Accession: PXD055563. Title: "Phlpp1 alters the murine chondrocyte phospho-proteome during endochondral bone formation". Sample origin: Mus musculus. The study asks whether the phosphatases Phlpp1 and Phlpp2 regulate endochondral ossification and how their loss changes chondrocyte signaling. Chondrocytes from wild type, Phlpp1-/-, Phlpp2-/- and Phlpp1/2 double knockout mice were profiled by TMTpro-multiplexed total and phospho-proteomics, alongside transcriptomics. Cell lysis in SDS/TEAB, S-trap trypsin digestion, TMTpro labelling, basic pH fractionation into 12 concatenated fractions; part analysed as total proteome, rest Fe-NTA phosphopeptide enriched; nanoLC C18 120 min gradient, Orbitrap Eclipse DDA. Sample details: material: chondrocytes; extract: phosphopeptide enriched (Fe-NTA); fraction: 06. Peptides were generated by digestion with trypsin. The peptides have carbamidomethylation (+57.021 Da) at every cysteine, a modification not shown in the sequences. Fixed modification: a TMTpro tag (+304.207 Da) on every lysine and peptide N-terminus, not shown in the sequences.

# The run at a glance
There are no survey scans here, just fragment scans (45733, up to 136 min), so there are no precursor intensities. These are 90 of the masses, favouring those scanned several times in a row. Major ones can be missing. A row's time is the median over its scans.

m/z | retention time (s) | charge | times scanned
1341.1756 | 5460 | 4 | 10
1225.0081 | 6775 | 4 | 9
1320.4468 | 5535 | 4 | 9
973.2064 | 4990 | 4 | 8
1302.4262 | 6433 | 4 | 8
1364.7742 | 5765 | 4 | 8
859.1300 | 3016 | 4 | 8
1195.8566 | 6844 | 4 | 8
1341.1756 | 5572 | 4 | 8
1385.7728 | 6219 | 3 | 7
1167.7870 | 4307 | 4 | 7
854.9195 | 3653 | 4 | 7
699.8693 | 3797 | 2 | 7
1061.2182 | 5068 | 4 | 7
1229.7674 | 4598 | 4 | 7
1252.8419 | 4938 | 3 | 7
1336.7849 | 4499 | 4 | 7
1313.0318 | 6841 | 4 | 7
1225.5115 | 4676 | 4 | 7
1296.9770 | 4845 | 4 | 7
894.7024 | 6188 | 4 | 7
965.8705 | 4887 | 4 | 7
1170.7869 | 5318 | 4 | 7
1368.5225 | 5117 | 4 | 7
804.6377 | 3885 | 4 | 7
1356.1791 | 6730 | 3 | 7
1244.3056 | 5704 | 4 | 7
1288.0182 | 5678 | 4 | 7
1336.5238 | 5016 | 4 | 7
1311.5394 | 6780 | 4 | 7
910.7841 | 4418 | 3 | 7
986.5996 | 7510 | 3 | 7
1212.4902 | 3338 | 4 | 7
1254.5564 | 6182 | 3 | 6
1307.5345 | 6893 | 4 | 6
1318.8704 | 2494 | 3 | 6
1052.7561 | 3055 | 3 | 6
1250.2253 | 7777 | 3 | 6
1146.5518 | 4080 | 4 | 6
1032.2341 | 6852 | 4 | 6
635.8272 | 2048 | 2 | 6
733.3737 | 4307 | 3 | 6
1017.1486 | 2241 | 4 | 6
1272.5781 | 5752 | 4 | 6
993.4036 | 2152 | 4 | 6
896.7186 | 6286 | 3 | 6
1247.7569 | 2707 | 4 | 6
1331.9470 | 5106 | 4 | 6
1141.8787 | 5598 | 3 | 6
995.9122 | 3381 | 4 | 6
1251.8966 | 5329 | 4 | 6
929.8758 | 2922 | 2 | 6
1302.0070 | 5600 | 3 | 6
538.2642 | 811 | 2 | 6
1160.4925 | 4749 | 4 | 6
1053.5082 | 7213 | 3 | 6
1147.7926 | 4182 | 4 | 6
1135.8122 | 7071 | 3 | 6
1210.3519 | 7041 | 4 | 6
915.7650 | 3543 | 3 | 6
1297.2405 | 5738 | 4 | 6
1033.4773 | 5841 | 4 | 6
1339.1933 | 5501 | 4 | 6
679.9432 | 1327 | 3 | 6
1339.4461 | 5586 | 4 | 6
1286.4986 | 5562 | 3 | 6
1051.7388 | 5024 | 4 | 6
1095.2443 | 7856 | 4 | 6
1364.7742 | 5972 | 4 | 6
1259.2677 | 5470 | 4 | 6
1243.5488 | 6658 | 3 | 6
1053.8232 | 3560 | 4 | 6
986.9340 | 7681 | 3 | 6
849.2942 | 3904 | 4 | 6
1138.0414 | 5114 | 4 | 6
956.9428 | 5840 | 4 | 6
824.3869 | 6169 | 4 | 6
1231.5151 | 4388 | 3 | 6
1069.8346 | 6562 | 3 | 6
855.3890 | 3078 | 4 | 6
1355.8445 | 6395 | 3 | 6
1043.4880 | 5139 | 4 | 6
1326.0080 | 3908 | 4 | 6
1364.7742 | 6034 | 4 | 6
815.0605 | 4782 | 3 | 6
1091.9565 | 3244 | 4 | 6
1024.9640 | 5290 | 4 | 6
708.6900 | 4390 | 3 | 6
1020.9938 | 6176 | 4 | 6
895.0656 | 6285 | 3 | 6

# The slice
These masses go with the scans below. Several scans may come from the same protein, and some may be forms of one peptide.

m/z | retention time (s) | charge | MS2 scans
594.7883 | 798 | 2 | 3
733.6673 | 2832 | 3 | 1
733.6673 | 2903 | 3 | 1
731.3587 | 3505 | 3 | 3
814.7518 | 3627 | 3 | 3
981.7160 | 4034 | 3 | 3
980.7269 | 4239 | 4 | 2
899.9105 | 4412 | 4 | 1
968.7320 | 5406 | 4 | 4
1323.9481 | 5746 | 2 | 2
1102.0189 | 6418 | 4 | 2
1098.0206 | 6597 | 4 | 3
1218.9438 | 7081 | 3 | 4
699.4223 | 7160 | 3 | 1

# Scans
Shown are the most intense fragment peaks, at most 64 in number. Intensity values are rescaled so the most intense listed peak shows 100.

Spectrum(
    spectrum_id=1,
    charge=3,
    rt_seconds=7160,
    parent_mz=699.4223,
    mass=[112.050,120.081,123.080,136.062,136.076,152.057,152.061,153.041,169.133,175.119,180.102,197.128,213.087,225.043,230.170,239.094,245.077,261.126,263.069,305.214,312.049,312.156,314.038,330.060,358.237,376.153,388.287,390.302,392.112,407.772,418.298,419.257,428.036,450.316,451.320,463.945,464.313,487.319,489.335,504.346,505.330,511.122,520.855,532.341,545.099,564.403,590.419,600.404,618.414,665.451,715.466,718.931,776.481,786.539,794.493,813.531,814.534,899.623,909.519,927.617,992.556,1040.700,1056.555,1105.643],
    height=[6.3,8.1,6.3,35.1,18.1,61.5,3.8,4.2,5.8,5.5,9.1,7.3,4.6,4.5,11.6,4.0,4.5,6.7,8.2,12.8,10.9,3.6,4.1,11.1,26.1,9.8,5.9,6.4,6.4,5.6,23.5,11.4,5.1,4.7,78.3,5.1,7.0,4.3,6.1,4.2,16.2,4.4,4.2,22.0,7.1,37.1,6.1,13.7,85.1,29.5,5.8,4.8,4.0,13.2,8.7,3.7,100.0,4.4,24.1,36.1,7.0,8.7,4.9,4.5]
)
Peak annotations: 169.133 int. PV-CO; 197.128 int. PV; 245.077 int. DE; 261.126 int. LM[Oxidation]; 263.069 int. M[Oxidation]D; 305.214 intact tag; 376.153 int. LM[Oxidation]D; 390.302 a1; 392.112 int. M[Oxidation]DE; 418.298 b1; 451.320 y1; 487.319 b2-H2O; 505.330 b2; 564.403 y2; 590.419 a3; 600.404 b3-H2O; 618.414 b3; 665.451 y3; 715.466 b4; 776.481 y4-H2O; 786.539 a5; 794.493 y4; 814.534 b5; 899.623 a6; 909.519 y5; 927.617 b6; 992.556 y6-CH4SO; 1040.700 b7; 1056.555 y6; 1105.643 y7-CH4SO
Candidate: ISLPVILM[Oxidation]DETLK [almost certain]

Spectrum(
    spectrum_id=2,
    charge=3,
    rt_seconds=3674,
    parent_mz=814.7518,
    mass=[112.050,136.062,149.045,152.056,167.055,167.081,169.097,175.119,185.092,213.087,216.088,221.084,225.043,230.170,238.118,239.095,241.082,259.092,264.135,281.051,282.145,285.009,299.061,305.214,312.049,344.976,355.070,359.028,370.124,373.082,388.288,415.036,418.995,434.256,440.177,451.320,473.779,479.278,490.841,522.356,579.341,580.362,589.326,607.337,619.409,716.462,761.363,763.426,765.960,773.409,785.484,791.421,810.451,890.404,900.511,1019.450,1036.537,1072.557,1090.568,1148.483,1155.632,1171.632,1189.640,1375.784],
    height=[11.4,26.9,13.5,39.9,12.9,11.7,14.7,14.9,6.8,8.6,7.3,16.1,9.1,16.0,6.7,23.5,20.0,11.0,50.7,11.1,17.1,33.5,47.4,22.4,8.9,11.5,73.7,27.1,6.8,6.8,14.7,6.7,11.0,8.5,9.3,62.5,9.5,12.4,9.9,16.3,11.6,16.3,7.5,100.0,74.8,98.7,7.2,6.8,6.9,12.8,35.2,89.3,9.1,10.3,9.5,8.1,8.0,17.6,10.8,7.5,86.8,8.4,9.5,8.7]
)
Peak annotations: 167.081 int. PS-H2O; 169.097 int. PA; 185.092 int. PS; 264.135 int. PSP-H2O; 282.145 int. PSP; 305.214 intact tag; 451.320 y1; 479.278 b2; 522.356 y2; 579.341 a3; 589.326 b3-H2O; 607.337 b3; 619.409 y3; 716.462 y4; 763.426 a5; 773.409 b5-H2O; 785.484 y5-H3PO4; 791.421 b5; 900.511 y6-H3PO4; 1072.557 b8-H2O; 1090.568 b8; 1155.632 y9-H3PO4; 1171.632 b9-H2O; 1189.640 b9
Candidate: SSQPSPTTVPASDS[Phospho]PPAK [almost certain]

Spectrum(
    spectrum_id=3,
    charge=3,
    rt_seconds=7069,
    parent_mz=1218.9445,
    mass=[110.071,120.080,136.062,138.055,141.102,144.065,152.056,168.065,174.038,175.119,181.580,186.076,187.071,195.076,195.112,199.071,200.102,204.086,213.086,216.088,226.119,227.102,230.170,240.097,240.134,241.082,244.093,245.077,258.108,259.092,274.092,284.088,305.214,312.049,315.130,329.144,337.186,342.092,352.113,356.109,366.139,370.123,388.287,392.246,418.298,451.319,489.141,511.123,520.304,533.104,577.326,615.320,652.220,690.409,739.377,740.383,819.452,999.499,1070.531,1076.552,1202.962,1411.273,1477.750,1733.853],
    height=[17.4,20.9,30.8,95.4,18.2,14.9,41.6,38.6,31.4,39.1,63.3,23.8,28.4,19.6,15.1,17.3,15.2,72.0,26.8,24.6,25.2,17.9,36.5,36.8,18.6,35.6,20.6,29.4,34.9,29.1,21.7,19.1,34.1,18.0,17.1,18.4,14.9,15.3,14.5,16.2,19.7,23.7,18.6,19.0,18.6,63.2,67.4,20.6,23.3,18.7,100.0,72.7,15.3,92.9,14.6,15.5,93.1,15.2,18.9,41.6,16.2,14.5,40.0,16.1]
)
Peak annotations: no ion series assigned
Candidate: none found

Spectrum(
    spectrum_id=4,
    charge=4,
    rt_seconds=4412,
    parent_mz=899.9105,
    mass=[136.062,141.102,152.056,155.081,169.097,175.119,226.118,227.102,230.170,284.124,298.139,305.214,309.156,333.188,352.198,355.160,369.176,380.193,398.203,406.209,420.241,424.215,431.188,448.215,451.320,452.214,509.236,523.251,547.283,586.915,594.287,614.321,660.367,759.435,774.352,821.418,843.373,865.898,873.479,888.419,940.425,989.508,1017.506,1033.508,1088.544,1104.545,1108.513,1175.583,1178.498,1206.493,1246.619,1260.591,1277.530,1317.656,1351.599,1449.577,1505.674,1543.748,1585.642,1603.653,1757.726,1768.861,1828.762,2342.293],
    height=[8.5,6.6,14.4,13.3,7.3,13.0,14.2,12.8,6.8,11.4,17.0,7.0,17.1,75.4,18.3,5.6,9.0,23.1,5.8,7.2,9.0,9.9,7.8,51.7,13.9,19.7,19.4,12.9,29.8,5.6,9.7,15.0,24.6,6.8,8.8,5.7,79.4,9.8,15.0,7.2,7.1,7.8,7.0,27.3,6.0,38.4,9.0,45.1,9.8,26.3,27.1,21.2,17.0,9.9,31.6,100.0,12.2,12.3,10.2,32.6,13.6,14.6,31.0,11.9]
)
Peak annotations: 141.102 int. PA-CO; 155.081 int. PG; 169.097 int. PA; 175.119 y1; 226.118 int. PGA; 227.102 int. PE; 284.124 int. GPE; 298.139 int. PEA; 305.214 intact tag; 309.156 int. PGPG; 333.188 y3; 355.160 int. AGPE; 369.176 int. PEAA; 380.193 int. PGPGA; 420.241 b1; 431.188 y4-NH3; 448.215 y4; 452.214 int. PAGPE; 509.236 int. PPAAGD; 523.251 int. PAGPEA; 547.283 y5; 614.321 b3; 660.367 y6; 759.435 y7; 774.352 b4; 843.373 b5-H3PO4; 865.898 b16-H3PO4++; 873.479 y8; 940.425 b6-H3PO4; 1033.508 y9; 1104.545 y10; 1108.513 b8-H3PO4; 1175.583 y11; 1178.498 a8; 1206.493 b8; 1246.619 y12; 1277.530 b9; 1317.656 y13; 1351.599 b11-H3PO4; 1449.577 b11; 1505.674 b13-H3PO4; 1543.748 y15; 1585.642 b13-H2O; 1603.653 b13; 1757.726 b15; 1768.861 y18; 1828.762 b16
Candidate: DGHCS[Phospho]PPAAGDPGPGAPAGPEAAAACNVIVN[Deamidated]GTR [highly likely]

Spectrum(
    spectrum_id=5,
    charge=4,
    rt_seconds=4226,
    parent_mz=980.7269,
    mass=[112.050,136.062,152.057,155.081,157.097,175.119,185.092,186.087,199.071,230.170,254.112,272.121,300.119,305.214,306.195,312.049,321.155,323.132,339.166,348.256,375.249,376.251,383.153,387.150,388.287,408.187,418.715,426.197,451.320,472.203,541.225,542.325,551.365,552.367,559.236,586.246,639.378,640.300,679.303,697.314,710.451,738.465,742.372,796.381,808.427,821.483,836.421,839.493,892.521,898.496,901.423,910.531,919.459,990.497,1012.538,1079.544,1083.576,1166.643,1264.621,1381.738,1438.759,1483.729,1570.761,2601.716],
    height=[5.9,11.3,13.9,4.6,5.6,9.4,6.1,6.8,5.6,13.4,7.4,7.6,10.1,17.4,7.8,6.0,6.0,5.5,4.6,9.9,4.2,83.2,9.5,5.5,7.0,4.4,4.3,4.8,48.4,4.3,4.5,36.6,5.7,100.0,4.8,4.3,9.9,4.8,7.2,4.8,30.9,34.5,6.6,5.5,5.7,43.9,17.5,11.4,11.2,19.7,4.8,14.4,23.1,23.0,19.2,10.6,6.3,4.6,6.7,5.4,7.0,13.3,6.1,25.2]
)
Peak annotations: 155.081 int. GP; 157.097 int. PS-CO; 185.092 int. PS; 186.087 int. GQ; 254.112 int. PSS-H2O; 272.121 int. PSS; 300.119 int. PSD; 305.214 intact tag; 339.166 int. PGPS; 348.256 a1; 376.251 b1; 387.150 int. SPSD; 426.197 int. PGPSS; 451.320 y1; 472.203 int. PSDTA; 542.325 b3-H3PO4; 552.367 y2; 586.246 int. PSDTAN; 639.378 b4-H3PO4; 640.300 b3; 738.465 y4; 742.372 y11++; 808.427 a5; 836.421 b5; 839.493 b6-H3PO4; 898.496 y5; 910.531 b7-H3PO4; 919.459 b6-H2O; 990.497 b7-H2O; 1012.538 y6; 1079.544 b8; 1083.576 y7; 1166.643 b10-H3PO4; 1264.621 b10; 1381.738 b12-H3PO4; 1438.759 b13-H3PO4; 1483.729 y11; 1570.761 y12
Candidate: APS[Phospho]PVTAAGQSQGPGPSSSTTVSPSDTANCSVTK [almost certain]

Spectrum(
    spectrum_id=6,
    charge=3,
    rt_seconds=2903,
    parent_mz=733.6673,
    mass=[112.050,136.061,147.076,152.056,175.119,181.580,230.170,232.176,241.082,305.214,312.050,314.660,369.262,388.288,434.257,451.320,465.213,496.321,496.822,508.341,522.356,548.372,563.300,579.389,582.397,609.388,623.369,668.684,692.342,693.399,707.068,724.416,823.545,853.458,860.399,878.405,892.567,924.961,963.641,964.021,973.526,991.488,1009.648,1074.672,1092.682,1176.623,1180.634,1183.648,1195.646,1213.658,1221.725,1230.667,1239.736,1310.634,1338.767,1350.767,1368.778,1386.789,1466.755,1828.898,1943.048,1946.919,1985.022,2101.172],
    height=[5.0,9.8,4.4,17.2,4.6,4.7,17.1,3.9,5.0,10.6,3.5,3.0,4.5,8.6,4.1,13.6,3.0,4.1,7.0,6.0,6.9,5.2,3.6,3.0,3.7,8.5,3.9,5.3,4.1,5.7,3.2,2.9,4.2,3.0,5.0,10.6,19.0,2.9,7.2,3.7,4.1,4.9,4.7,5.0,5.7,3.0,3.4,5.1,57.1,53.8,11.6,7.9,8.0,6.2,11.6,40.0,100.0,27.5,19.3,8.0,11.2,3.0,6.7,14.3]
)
Peak annotations: 305.214 intact tag; 314.660 b2++; 451.320 y1; 522.356 y2; 609.388 y3; 693.399 b3-H3PO4; 724.416 y4; 853.458 y5; 860.399 b4-H2O; 878.405 b4; 1310.634 y10-H3PO4
Candidate: RS[Phospho]YSS[Phospho]ATEEDSAK [about even] / RS[Phospho]YSSAT[Phospho]EEDSAK [less likely] / RS[Phospho]YS[Phospho]SATEEDSAK [less likely]
Localization is not certain.

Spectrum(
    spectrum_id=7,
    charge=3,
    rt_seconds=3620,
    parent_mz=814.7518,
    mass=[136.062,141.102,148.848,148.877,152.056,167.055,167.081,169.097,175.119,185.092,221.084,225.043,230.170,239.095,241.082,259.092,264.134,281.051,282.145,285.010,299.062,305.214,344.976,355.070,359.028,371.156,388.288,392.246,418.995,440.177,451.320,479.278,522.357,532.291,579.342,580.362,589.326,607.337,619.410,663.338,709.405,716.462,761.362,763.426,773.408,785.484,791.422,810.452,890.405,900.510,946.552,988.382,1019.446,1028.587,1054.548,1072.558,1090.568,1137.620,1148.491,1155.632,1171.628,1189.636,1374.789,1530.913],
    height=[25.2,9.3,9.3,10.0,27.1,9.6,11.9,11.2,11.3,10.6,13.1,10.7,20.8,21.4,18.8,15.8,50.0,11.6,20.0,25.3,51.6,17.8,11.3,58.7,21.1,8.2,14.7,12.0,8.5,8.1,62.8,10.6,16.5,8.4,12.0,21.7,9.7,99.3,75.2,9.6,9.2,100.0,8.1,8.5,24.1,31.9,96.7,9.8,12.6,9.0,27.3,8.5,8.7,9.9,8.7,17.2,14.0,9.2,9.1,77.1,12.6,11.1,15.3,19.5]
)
The same precursor as scan 2. The peaks in common include scan 2's b3, b5, b8, b9, y1, y2, y3 and y4.
Peak annotations: 141.102 int. PA-CO; 167.081 int. PS-H2O; 169.097 int. PA; 185.092 int. PS; 264.134 int. PSP-H2O; 282.145 int. PSP; 305.214 intact tag; 371.156 int. PASD; 392.246 b1; 451.320 y1; 479.278 b2; 522.357 y2; 579.342 a3; 589.326 b3-H2O; 607.337 b3; 619.410 y3; 716.462 y4; 763.426 a5; 773.408 b5-H2O; 785.484 y5-H3PO4; 791.422 b5; 900.510 y6-H3PO4; 1072.558 b8-H2O; 1090.568 b8; 1155.632 y9-H3PO4; 1171.628 b9-H2O; 1189.636 b9
Candidate: SSQPSPTTVPASDS[Phospho]PPAK [almost certain]

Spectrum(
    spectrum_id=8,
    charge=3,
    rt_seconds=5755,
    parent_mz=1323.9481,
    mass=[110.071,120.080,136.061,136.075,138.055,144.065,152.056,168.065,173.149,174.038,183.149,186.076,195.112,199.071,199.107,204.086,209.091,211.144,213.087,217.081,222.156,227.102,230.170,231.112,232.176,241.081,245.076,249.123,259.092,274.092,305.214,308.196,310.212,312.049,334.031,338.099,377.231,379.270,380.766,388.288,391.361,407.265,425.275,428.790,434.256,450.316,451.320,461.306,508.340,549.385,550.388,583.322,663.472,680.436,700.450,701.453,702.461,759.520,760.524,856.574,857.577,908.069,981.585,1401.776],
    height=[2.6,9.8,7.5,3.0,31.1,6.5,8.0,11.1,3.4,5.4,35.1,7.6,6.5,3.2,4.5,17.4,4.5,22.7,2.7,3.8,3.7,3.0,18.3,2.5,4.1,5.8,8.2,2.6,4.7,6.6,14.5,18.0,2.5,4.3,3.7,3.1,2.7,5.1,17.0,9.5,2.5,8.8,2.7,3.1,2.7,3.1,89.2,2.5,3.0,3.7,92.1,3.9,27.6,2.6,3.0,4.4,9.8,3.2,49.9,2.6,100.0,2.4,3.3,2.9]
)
Peak annotations: no ion series assigned
Candidate: unassigned

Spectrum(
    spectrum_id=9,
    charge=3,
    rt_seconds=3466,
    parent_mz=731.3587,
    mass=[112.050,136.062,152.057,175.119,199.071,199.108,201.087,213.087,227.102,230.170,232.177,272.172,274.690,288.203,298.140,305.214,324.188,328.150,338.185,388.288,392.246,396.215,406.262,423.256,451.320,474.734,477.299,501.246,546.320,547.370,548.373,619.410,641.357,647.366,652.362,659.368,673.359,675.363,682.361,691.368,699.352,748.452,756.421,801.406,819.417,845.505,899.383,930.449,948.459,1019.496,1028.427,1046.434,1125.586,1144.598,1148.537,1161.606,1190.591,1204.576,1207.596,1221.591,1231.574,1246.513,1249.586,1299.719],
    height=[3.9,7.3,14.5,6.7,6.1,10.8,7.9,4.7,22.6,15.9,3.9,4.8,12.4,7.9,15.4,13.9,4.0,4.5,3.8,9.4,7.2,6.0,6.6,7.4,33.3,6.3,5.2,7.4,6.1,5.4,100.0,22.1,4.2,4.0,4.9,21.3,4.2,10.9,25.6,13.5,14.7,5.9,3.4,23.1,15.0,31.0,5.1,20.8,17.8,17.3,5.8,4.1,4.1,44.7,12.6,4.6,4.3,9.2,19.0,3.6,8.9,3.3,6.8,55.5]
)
Peak annotations: 274.690 y2++; 298.140 int. PEA; 305.214 intact tag; 328.150 int. ETP; 406.262 b1; 423.256 y5++; 451.320 y1; 477.299 b2; 546.320 b3-H3PO4; 548.373 y2; 619.410 y3; 675.363 b4-H3PO4; 748.452 y4; 819.417 b6-H3PO4; 845.505 y5; 899.383 b6-H2O; 948.459 b7-H3PO4; 1019.496 b8-H3PO4; 1028.427 b7-H2O; 1046.434 b7; 1148.537 b9-H3PO4; 1246.513 b9; 1249.586 b10-H3PO4
Candidate: TAS[Phospho]EGSEAETPEAPK [almost certain]

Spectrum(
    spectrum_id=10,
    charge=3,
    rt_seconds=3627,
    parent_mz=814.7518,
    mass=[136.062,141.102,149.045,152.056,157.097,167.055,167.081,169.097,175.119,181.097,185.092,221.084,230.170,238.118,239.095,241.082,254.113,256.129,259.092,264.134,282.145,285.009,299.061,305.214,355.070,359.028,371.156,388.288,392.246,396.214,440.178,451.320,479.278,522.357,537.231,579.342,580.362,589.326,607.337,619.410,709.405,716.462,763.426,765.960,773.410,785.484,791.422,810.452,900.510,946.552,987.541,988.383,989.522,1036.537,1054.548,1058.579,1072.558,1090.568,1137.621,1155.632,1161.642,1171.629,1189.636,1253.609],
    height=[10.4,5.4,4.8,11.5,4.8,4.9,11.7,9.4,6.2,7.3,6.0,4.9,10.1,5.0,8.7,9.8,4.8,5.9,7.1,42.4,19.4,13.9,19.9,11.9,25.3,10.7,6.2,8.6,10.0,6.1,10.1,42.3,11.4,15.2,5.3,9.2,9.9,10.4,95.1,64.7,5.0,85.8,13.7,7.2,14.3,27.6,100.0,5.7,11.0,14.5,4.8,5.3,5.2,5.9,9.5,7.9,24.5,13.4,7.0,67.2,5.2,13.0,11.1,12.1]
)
The same precursor as scan 2. The peaks in common include scan 2's b3, b5, b8, b9, y1, y2, y3 and y4.
Peak annotations: 141.102 int. PA-CO; 157.097 int. PS-CO; 167.081 int. PS-H2O; 169.097 int. PA; 185.092 int. PS; 238.118 int. PAS-H2O; 256.129 int. PAS; 264.134 int. PSP-H2O; 282.145 int. PSP; 305.214 intact tag; 371.156 int. PASD; 392.246 b1; 451.320 y1; 479.278 b2; 522.357 y2; 579.342 a3; 589.326 b3-H2O; 607.337 b3; 619.410 y3; 716.462 y4; 763.426 a5; 773.410 b5-H2O; 785.484 y5-H3PO4; 791.422 b5; 900.510 y6-H3PO4; 987.541 y7-H3PO4; 989.522 b7; 1058.579 y8-H3PO4; 1072.558 b8-H2O; 1090.568 b8; 1155.632 y9-H3PO4; 1161.642 a9; 1171.629 b9-H2O; 1189.636 b9; 1253.609 y9
Candidate: SSQPSPTTVPASDS[Phospho]PPAK [almost certain]

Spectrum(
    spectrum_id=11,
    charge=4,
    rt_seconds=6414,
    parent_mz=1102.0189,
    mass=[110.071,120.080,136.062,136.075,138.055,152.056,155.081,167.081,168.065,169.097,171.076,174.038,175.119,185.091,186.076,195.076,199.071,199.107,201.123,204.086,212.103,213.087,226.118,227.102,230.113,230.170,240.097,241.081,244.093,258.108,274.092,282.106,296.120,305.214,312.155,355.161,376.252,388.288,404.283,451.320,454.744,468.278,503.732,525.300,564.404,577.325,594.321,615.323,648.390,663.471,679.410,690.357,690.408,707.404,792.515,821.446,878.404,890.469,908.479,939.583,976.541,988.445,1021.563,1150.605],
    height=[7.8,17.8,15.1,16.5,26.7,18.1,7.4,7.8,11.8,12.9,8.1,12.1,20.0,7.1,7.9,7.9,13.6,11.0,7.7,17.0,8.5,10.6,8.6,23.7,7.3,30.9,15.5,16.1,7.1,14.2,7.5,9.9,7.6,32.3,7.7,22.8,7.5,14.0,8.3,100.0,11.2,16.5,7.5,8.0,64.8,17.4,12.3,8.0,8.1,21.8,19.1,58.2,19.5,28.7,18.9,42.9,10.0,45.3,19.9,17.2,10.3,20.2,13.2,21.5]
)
Peak annotations: 120.080 immonium F; 136.075 immonium Y; 305.214 intact tag; 355.161 int. PEQ; 451.320 y1; 468.278 b1; 525.300 b2; 564.404 y2; 594.321 b3-H3PO4; 663.471 y3; 707.404 b4-H3PO4; 792.515 y4; 821.446 b5-H3PO4; 908.479 b6-H3PO4; 939.583 y5; 988.445 b6-H2O; 1021.563 b7-H3PO4; 1150.605 b8-H3PO4
Candidate: YGS[Phospho]LNSLESTSSSGIGSYSTQM[Oxidation]SGTDNPEQFEVLK [highly likely]

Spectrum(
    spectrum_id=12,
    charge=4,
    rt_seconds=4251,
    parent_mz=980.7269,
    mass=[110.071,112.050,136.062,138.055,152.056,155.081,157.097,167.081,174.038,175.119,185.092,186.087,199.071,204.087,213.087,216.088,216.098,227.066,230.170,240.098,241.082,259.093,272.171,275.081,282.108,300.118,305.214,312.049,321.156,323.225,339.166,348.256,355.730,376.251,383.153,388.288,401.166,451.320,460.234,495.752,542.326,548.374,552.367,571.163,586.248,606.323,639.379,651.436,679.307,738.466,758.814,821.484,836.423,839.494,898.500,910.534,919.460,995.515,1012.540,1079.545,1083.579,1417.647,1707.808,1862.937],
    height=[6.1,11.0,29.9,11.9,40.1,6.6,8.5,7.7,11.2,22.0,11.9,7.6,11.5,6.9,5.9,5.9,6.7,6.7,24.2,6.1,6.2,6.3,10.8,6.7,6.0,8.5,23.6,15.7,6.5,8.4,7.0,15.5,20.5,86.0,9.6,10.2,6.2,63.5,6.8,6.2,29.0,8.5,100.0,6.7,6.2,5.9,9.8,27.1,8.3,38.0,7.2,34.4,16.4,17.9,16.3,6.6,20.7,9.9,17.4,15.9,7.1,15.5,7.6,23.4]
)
The same precursor as scan 5 and at about the same time. Shared peaks include scan 5's b5, b8, y1, y2, y4, y5, y6 and y7.
Peak annotations: 155.081 int. GP; 157.097 int. PS-CO; 167.081 int. PS-H2O; 185.092 int. PS; 186.087 int. GQ; 216.098 int. QS; 275.081 int. NC; 282.108 int. PSD-H2O; 300.118 int. PSD; 305.214 intact tag; 339.166 int. PGPS; 348.256 a1; 376.251 b1; 401.166 int. PSDT; 451.320 y1; 542.326 b3-H3PO4; 552.367 y2; 586.248 int. PSDTAN; 639.379 b4-H3PO4; 651.436 y3; 738.466 y4; 836.423 b5; 839.494 b6-H3PO4; 898.500 y5; 910.534 b7-H3PO4; 919.460 b6-H2O; 995.515 y6-NH3; 1012.540 y6; 1079.545 b8; 1083.579 y7
Candidate: APS[Phospho]PVTAAGQSQGPGPSSSTTVSPSDTANCSVTK [highly likely]

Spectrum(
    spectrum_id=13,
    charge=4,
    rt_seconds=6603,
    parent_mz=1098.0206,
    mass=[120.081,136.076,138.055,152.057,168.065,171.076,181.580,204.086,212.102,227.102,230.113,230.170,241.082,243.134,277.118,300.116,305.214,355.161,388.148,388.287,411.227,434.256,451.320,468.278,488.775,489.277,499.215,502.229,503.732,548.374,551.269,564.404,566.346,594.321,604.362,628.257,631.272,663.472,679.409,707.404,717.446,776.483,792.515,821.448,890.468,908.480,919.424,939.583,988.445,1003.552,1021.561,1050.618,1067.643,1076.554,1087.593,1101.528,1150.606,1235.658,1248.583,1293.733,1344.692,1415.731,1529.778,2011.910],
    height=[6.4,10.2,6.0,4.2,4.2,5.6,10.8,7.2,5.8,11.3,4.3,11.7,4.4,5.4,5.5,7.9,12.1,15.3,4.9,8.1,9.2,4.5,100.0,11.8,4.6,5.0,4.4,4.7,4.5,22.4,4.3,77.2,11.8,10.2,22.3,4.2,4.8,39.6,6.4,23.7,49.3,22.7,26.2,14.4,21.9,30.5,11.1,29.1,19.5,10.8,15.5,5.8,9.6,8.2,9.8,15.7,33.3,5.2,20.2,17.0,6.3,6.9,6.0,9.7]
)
Compared with scan 11, the neutral mass is about 15.99 Da lighter. The peaks in common include that scan's b1, y1, y2, y3, y4 and y5.
Peak annotations: 120.081 immonium F; 136.076 immonium Y; 212.102 int. NP; 227.102 int. PE; 230.113 int. TQ; 243.134 int. LE; 277.118 int. FE; 305.214 intact tag; 355.161 int. PEQ; 388.148 int. GTDN; 451.320 y1; 468.278 b1; 502.229 int. PEQF; 564.404 y2; 594.321 b3-H3PO4; 631.272 int. PEQFE; 663.472 y3; 707.404 b4-H3PO4; 792.515 y4; 821.448 b5-H3PO4; 908.480 b6-H3PO4; 919.424 b5; 939.583 y5; 988.445 b6-H2O; 1021.561 b7-H3PO4; 1050.618 y6-NH3; 1067.643 y6; 1101.528 b7-H2O; 1150.606 b8-H3PO4; 1248.583 b8; 1293.733 y8; 2011.910 b17
Candidate: YGS[Phospho]LNSLESTSSSGIGSYSTQMSGTDNPEQFEVLK [highly likely]

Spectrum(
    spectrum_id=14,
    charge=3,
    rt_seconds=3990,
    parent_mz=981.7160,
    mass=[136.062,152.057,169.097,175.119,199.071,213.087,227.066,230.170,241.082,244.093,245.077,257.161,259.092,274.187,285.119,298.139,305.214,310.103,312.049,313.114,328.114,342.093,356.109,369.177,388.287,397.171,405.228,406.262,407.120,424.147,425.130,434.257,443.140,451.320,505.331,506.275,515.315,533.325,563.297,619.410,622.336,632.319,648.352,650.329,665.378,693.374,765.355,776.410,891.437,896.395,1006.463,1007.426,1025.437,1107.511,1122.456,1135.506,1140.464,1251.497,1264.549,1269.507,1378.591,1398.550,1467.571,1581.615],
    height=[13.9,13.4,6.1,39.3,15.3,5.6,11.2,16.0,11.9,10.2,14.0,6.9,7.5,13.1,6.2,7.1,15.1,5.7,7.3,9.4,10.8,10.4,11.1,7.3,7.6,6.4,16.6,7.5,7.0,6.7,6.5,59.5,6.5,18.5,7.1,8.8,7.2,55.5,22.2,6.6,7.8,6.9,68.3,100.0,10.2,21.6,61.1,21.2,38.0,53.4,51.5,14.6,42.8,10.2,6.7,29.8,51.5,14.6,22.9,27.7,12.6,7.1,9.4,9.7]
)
Peak annotations: 175.119 y1; 227.066 int. DE-H2O; 241.082 int. EE-H2O; 244.093 int. DQ; 245.077 int. DE; 257.161 y2-NH3; 259.092 int. EE; 274.187 y2; 305.214 intact tag; 405.228 y3; 406.262 a1; 434.257 b1; 505.331 a2; 506.275 y4; 515.315 b2-H2O; 533.325 b2; 563.297 y5; 632.319 y6-H2O; 648.352 b3; 650.329 y6; 765.355 y7; 776.410 b4; 891.437 b5; 896.395 y8; 1006.463 b6; 1007.426 y9-H2O; 1025.437 y9; 1107.511 a7; 1122.456 y10-H2O; 1135.506 b7; 1140.464 y10; 1251.497 y11-H2O; 1264.549 b8; 1269.507 y11; 1378.591 b9; 1398.550 y12; 1467.571 y13-H3PO4; 1581.615 y14-H3PO4
Candidate: EVDQDDEENS[Phospho]EEDEMDSGTMVR [almost certain]

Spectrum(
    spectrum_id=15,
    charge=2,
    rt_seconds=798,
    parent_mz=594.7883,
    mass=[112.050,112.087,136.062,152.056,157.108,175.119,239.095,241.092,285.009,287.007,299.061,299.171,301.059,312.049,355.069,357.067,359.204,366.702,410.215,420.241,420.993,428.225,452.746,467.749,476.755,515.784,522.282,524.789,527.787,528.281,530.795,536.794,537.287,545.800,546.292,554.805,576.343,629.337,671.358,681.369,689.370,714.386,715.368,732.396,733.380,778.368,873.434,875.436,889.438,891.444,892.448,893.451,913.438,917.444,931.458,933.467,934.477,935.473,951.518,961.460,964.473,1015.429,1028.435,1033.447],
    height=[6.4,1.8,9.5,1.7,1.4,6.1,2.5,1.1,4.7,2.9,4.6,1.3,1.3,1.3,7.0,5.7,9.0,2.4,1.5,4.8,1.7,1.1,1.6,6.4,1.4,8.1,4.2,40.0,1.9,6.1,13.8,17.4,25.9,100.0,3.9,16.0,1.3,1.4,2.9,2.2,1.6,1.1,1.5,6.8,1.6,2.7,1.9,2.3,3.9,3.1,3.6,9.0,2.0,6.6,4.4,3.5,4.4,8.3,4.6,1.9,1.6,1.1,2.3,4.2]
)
Peak annotations: no ion series assigned
Candidate: unidentified

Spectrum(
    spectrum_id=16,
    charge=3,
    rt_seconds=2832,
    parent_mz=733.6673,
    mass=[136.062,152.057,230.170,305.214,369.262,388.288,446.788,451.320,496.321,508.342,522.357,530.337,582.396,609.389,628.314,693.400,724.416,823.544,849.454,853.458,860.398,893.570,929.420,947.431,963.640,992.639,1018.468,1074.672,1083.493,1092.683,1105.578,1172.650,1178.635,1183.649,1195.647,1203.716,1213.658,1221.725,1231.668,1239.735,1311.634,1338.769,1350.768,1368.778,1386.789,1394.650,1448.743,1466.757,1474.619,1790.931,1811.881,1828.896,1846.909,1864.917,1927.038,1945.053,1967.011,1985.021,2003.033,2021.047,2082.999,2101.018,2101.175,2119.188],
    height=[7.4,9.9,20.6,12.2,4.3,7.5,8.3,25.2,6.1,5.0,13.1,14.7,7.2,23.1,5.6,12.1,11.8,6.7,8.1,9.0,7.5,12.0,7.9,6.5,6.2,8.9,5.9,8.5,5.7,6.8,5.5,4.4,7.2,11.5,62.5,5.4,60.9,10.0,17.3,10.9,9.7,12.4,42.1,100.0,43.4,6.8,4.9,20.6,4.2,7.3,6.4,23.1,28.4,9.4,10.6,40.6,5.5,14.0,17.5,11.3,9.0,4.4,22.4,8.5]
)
Peak annotations: 305.214 intact tag; 451.320 y1; 522.357 y2; 530.337 b2-H3PO4; 609.389 y3; 628.314 b2; 693.400 b3-H3PO4; 724.416 y4; 853.458 y5; 860.398 b4-H3PO4; 947.431 b5-H3PO4; 1018.468 b6-H3PO4
Candidate: RS[Phospho]YS[Phospho]SATEEDSAK [about even] / RS[Phospho]YSS[Phospho]ATEEDSAK [less likely]
Localization is not certain.

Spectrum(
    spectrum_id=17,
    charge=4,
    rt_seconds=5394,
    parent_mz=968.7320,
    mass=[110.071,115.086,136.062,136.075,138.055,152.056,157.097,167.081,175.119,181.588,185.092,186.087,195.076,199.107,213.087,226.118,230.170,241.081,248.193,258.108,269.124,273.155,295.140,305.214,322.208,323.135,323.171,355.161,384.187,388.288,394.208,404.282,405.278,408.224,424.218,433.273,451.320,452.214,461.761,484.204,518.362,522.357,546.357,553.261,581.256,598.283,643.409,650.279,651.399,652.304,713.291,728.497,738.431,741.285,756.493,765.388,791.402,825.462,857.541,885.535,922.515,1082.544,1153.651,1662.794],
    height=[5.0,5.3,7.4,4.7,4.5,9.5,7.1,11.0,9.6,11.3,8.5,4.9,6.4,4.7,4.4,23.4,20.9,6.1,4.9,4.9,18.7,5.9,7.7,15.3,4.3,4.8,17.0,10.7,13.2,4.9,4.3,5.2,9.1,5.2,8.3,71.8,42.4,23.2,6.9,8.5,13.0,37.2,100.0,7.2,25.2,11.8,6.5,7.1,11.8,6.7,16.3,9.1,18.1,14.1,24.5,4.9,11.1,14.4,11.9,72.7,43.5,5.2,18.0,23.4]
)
Peak annotations: 157.097 int. PS-CO; 167.081 int. PS-H2O; 185.092 int. PS; 186.087 int. GQ; 199.107 int. PT; 226.118 int. PQ; 258.108 int. QE; 269.124 int. PGN; 305.214 intact tag; 323.171 int. PQP; 355.161 int. PQE; 384.187 int. PTGQ; 394.208 int. PQPA; 405.278 a1; 433.273 b1; 451.320 y1; 452.214 int. PPQE; 461.761 y6++; 484.204 int. PQEE; 518.362 a2; 522.357 y2; 546.357 b2; 581.256 int. PPQEE; 643.409 b3; 651.399 y3; 728.497 a4; 738.431 y4; 741.285 int. PPQEEC; 756.493 b4; 825.462 y5; 857.541 a5; 885.535 b5; 922.515 y6; 1082.544 y7; 1153.651 b8; 1662.794 y12
Candidate: QLPLEPGNPTGQIS[Phospho]PQPAPPQEECPSSEAK [more likely than not] / QLPLEPGNPT[Phospho]GQISPQPAPPQEECPSSEAK [less likely]
Localization is not certain.

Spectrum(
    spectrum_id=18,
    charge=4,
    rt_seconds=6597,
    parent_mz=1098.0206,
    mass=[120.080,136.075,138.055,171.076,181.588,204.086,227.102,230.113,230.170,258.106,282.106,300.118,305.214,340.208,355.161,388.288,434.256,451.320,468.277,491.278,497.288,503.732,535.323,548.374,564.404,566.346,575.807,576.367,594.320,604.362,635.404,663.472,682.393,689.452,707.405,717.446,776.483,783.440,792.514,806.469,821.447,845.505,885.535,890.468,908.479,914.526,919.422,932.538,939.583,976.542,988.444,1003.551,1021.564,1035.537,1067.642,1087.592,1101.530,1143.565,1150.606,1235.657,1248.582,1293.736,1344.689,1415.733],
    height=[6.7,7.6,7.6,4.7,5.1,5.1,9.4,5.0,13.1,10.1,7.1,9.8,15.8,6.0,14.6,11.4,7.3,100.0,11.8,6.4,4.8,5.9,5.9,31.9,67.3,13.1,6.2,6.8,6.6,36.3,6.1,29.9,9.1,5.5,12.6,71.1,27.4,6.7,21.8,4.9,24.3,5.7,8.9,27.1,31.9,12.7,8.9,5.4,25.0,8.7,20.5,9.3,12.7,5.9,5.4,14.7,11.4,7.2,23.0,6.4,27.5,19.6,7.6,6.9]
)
Same precursor as scan 13 and at about the same time. Recurring here: scan 13's b8, y1, y2, y3, y4, y5, y6 and y8.
Peak annotations: 120.080 immonium F; 136.075 immonium Y; 227.102 int. PE; 230.113 int. TQ; 258.106 int. EQ; 305.214 intact tag; 355.161 int. PEQ; 451.320 y1; 468.277 b1; 564.404 y2; 594.320 b3-H3PO4; 663.472 y3; 707.405 b4-H3PO4; 792.514 y4; 821.447 b5-H3PO4; 908.479 b6-H3PO4; 919.422 b5; 939.583 y5; 988.444 b6-H2O; 1021.564 b7-H3PO4; 1067.642 y6; 1101.530 b7-H2O; 1150.606 b8-H3PO4; 1248.582 b8; 1293.736 y8
Candidate: YGS[Phospho]LNSLESTSSSGIGSYSTQMSGTDNPEQFEVLK [highly likely]

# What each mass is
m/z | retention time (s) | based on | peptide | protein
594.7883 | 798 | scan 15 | unknown | -
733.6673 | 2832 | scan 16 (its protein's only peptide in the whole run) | RS[Phospho]YS[Phospho]SATEEDSAK (site uncertain) | Srek1ip1 (rests on one peptide)
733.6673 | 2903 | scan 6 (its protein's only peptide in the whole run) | RS[Phospho]YSS[Phospho]ATEEDSAK (site uncertain) | Srek1ip1 (rests on one peptide)
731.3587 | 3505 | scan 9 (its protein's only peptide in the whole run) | TAS[Phospho]EGSEAETPEAPK | Larp7 (rests on one peptide)
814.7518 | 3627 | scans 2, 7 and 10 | SSQPSPTTVPASDS[Phospho]PPAK | Map7d1
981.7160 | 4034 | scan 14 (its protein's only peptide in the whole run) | EVDQDDEENS[Phospho]EEDEMDSGTMVR | Stk4 (rests on one peptide)
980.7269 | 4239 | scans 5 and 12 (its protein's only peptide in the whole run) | APS[Phospho]PVTAAGQSQGPGPSSSTTVSPSDTANCSVTK | Sobp (rests on one peptide)
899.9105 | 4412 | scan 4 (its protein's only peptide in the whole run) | DGHCS[Phospho]PPAAGDPGPGAPAGPEAAAACNVIVN[Deamidated]GTR | Sobp (rests on one peptide)
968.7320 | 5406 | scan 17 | QLPLEPGNPTGQIS[Phospho]PQPAPPQEECPSSEAK (site uncertain) | Map7d1
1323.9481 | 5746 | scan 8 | unknown | -
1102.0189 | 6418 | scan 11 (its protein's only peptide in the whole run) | YGS[Phospho]LNSLESTSSSGIGSYSTQM[Oxidation]SGTDNPEQFEVLK | Arfgef1 (rests on one peptide)
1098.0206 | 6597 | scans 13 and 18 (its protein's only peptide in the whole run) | YGS[Phospho]LNSLESTSSSGIGSYSTQMSGTDNPEQFEVLK | Arfgef1 (rests on one peptide)
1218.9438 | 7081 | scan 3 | unknown | -
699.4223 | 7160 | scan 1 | ISLPVILM[Oxidation]DETLK | Atp2a2

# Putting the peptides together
- Scans 2, 7, 10 and 17: 2 peptides of MAP7 domain-containing protein 1 (Map7d1, A2AJI0). These scans cover residues 65-94 and 114-131 of its 846 residues.
- Scans 4, 5 and 12: 2 peptides of Sine oculis-binding protein homolog (Sobp, Q0P5V2). These scans cover residues 311-344 and 690-723 of its 864 residues.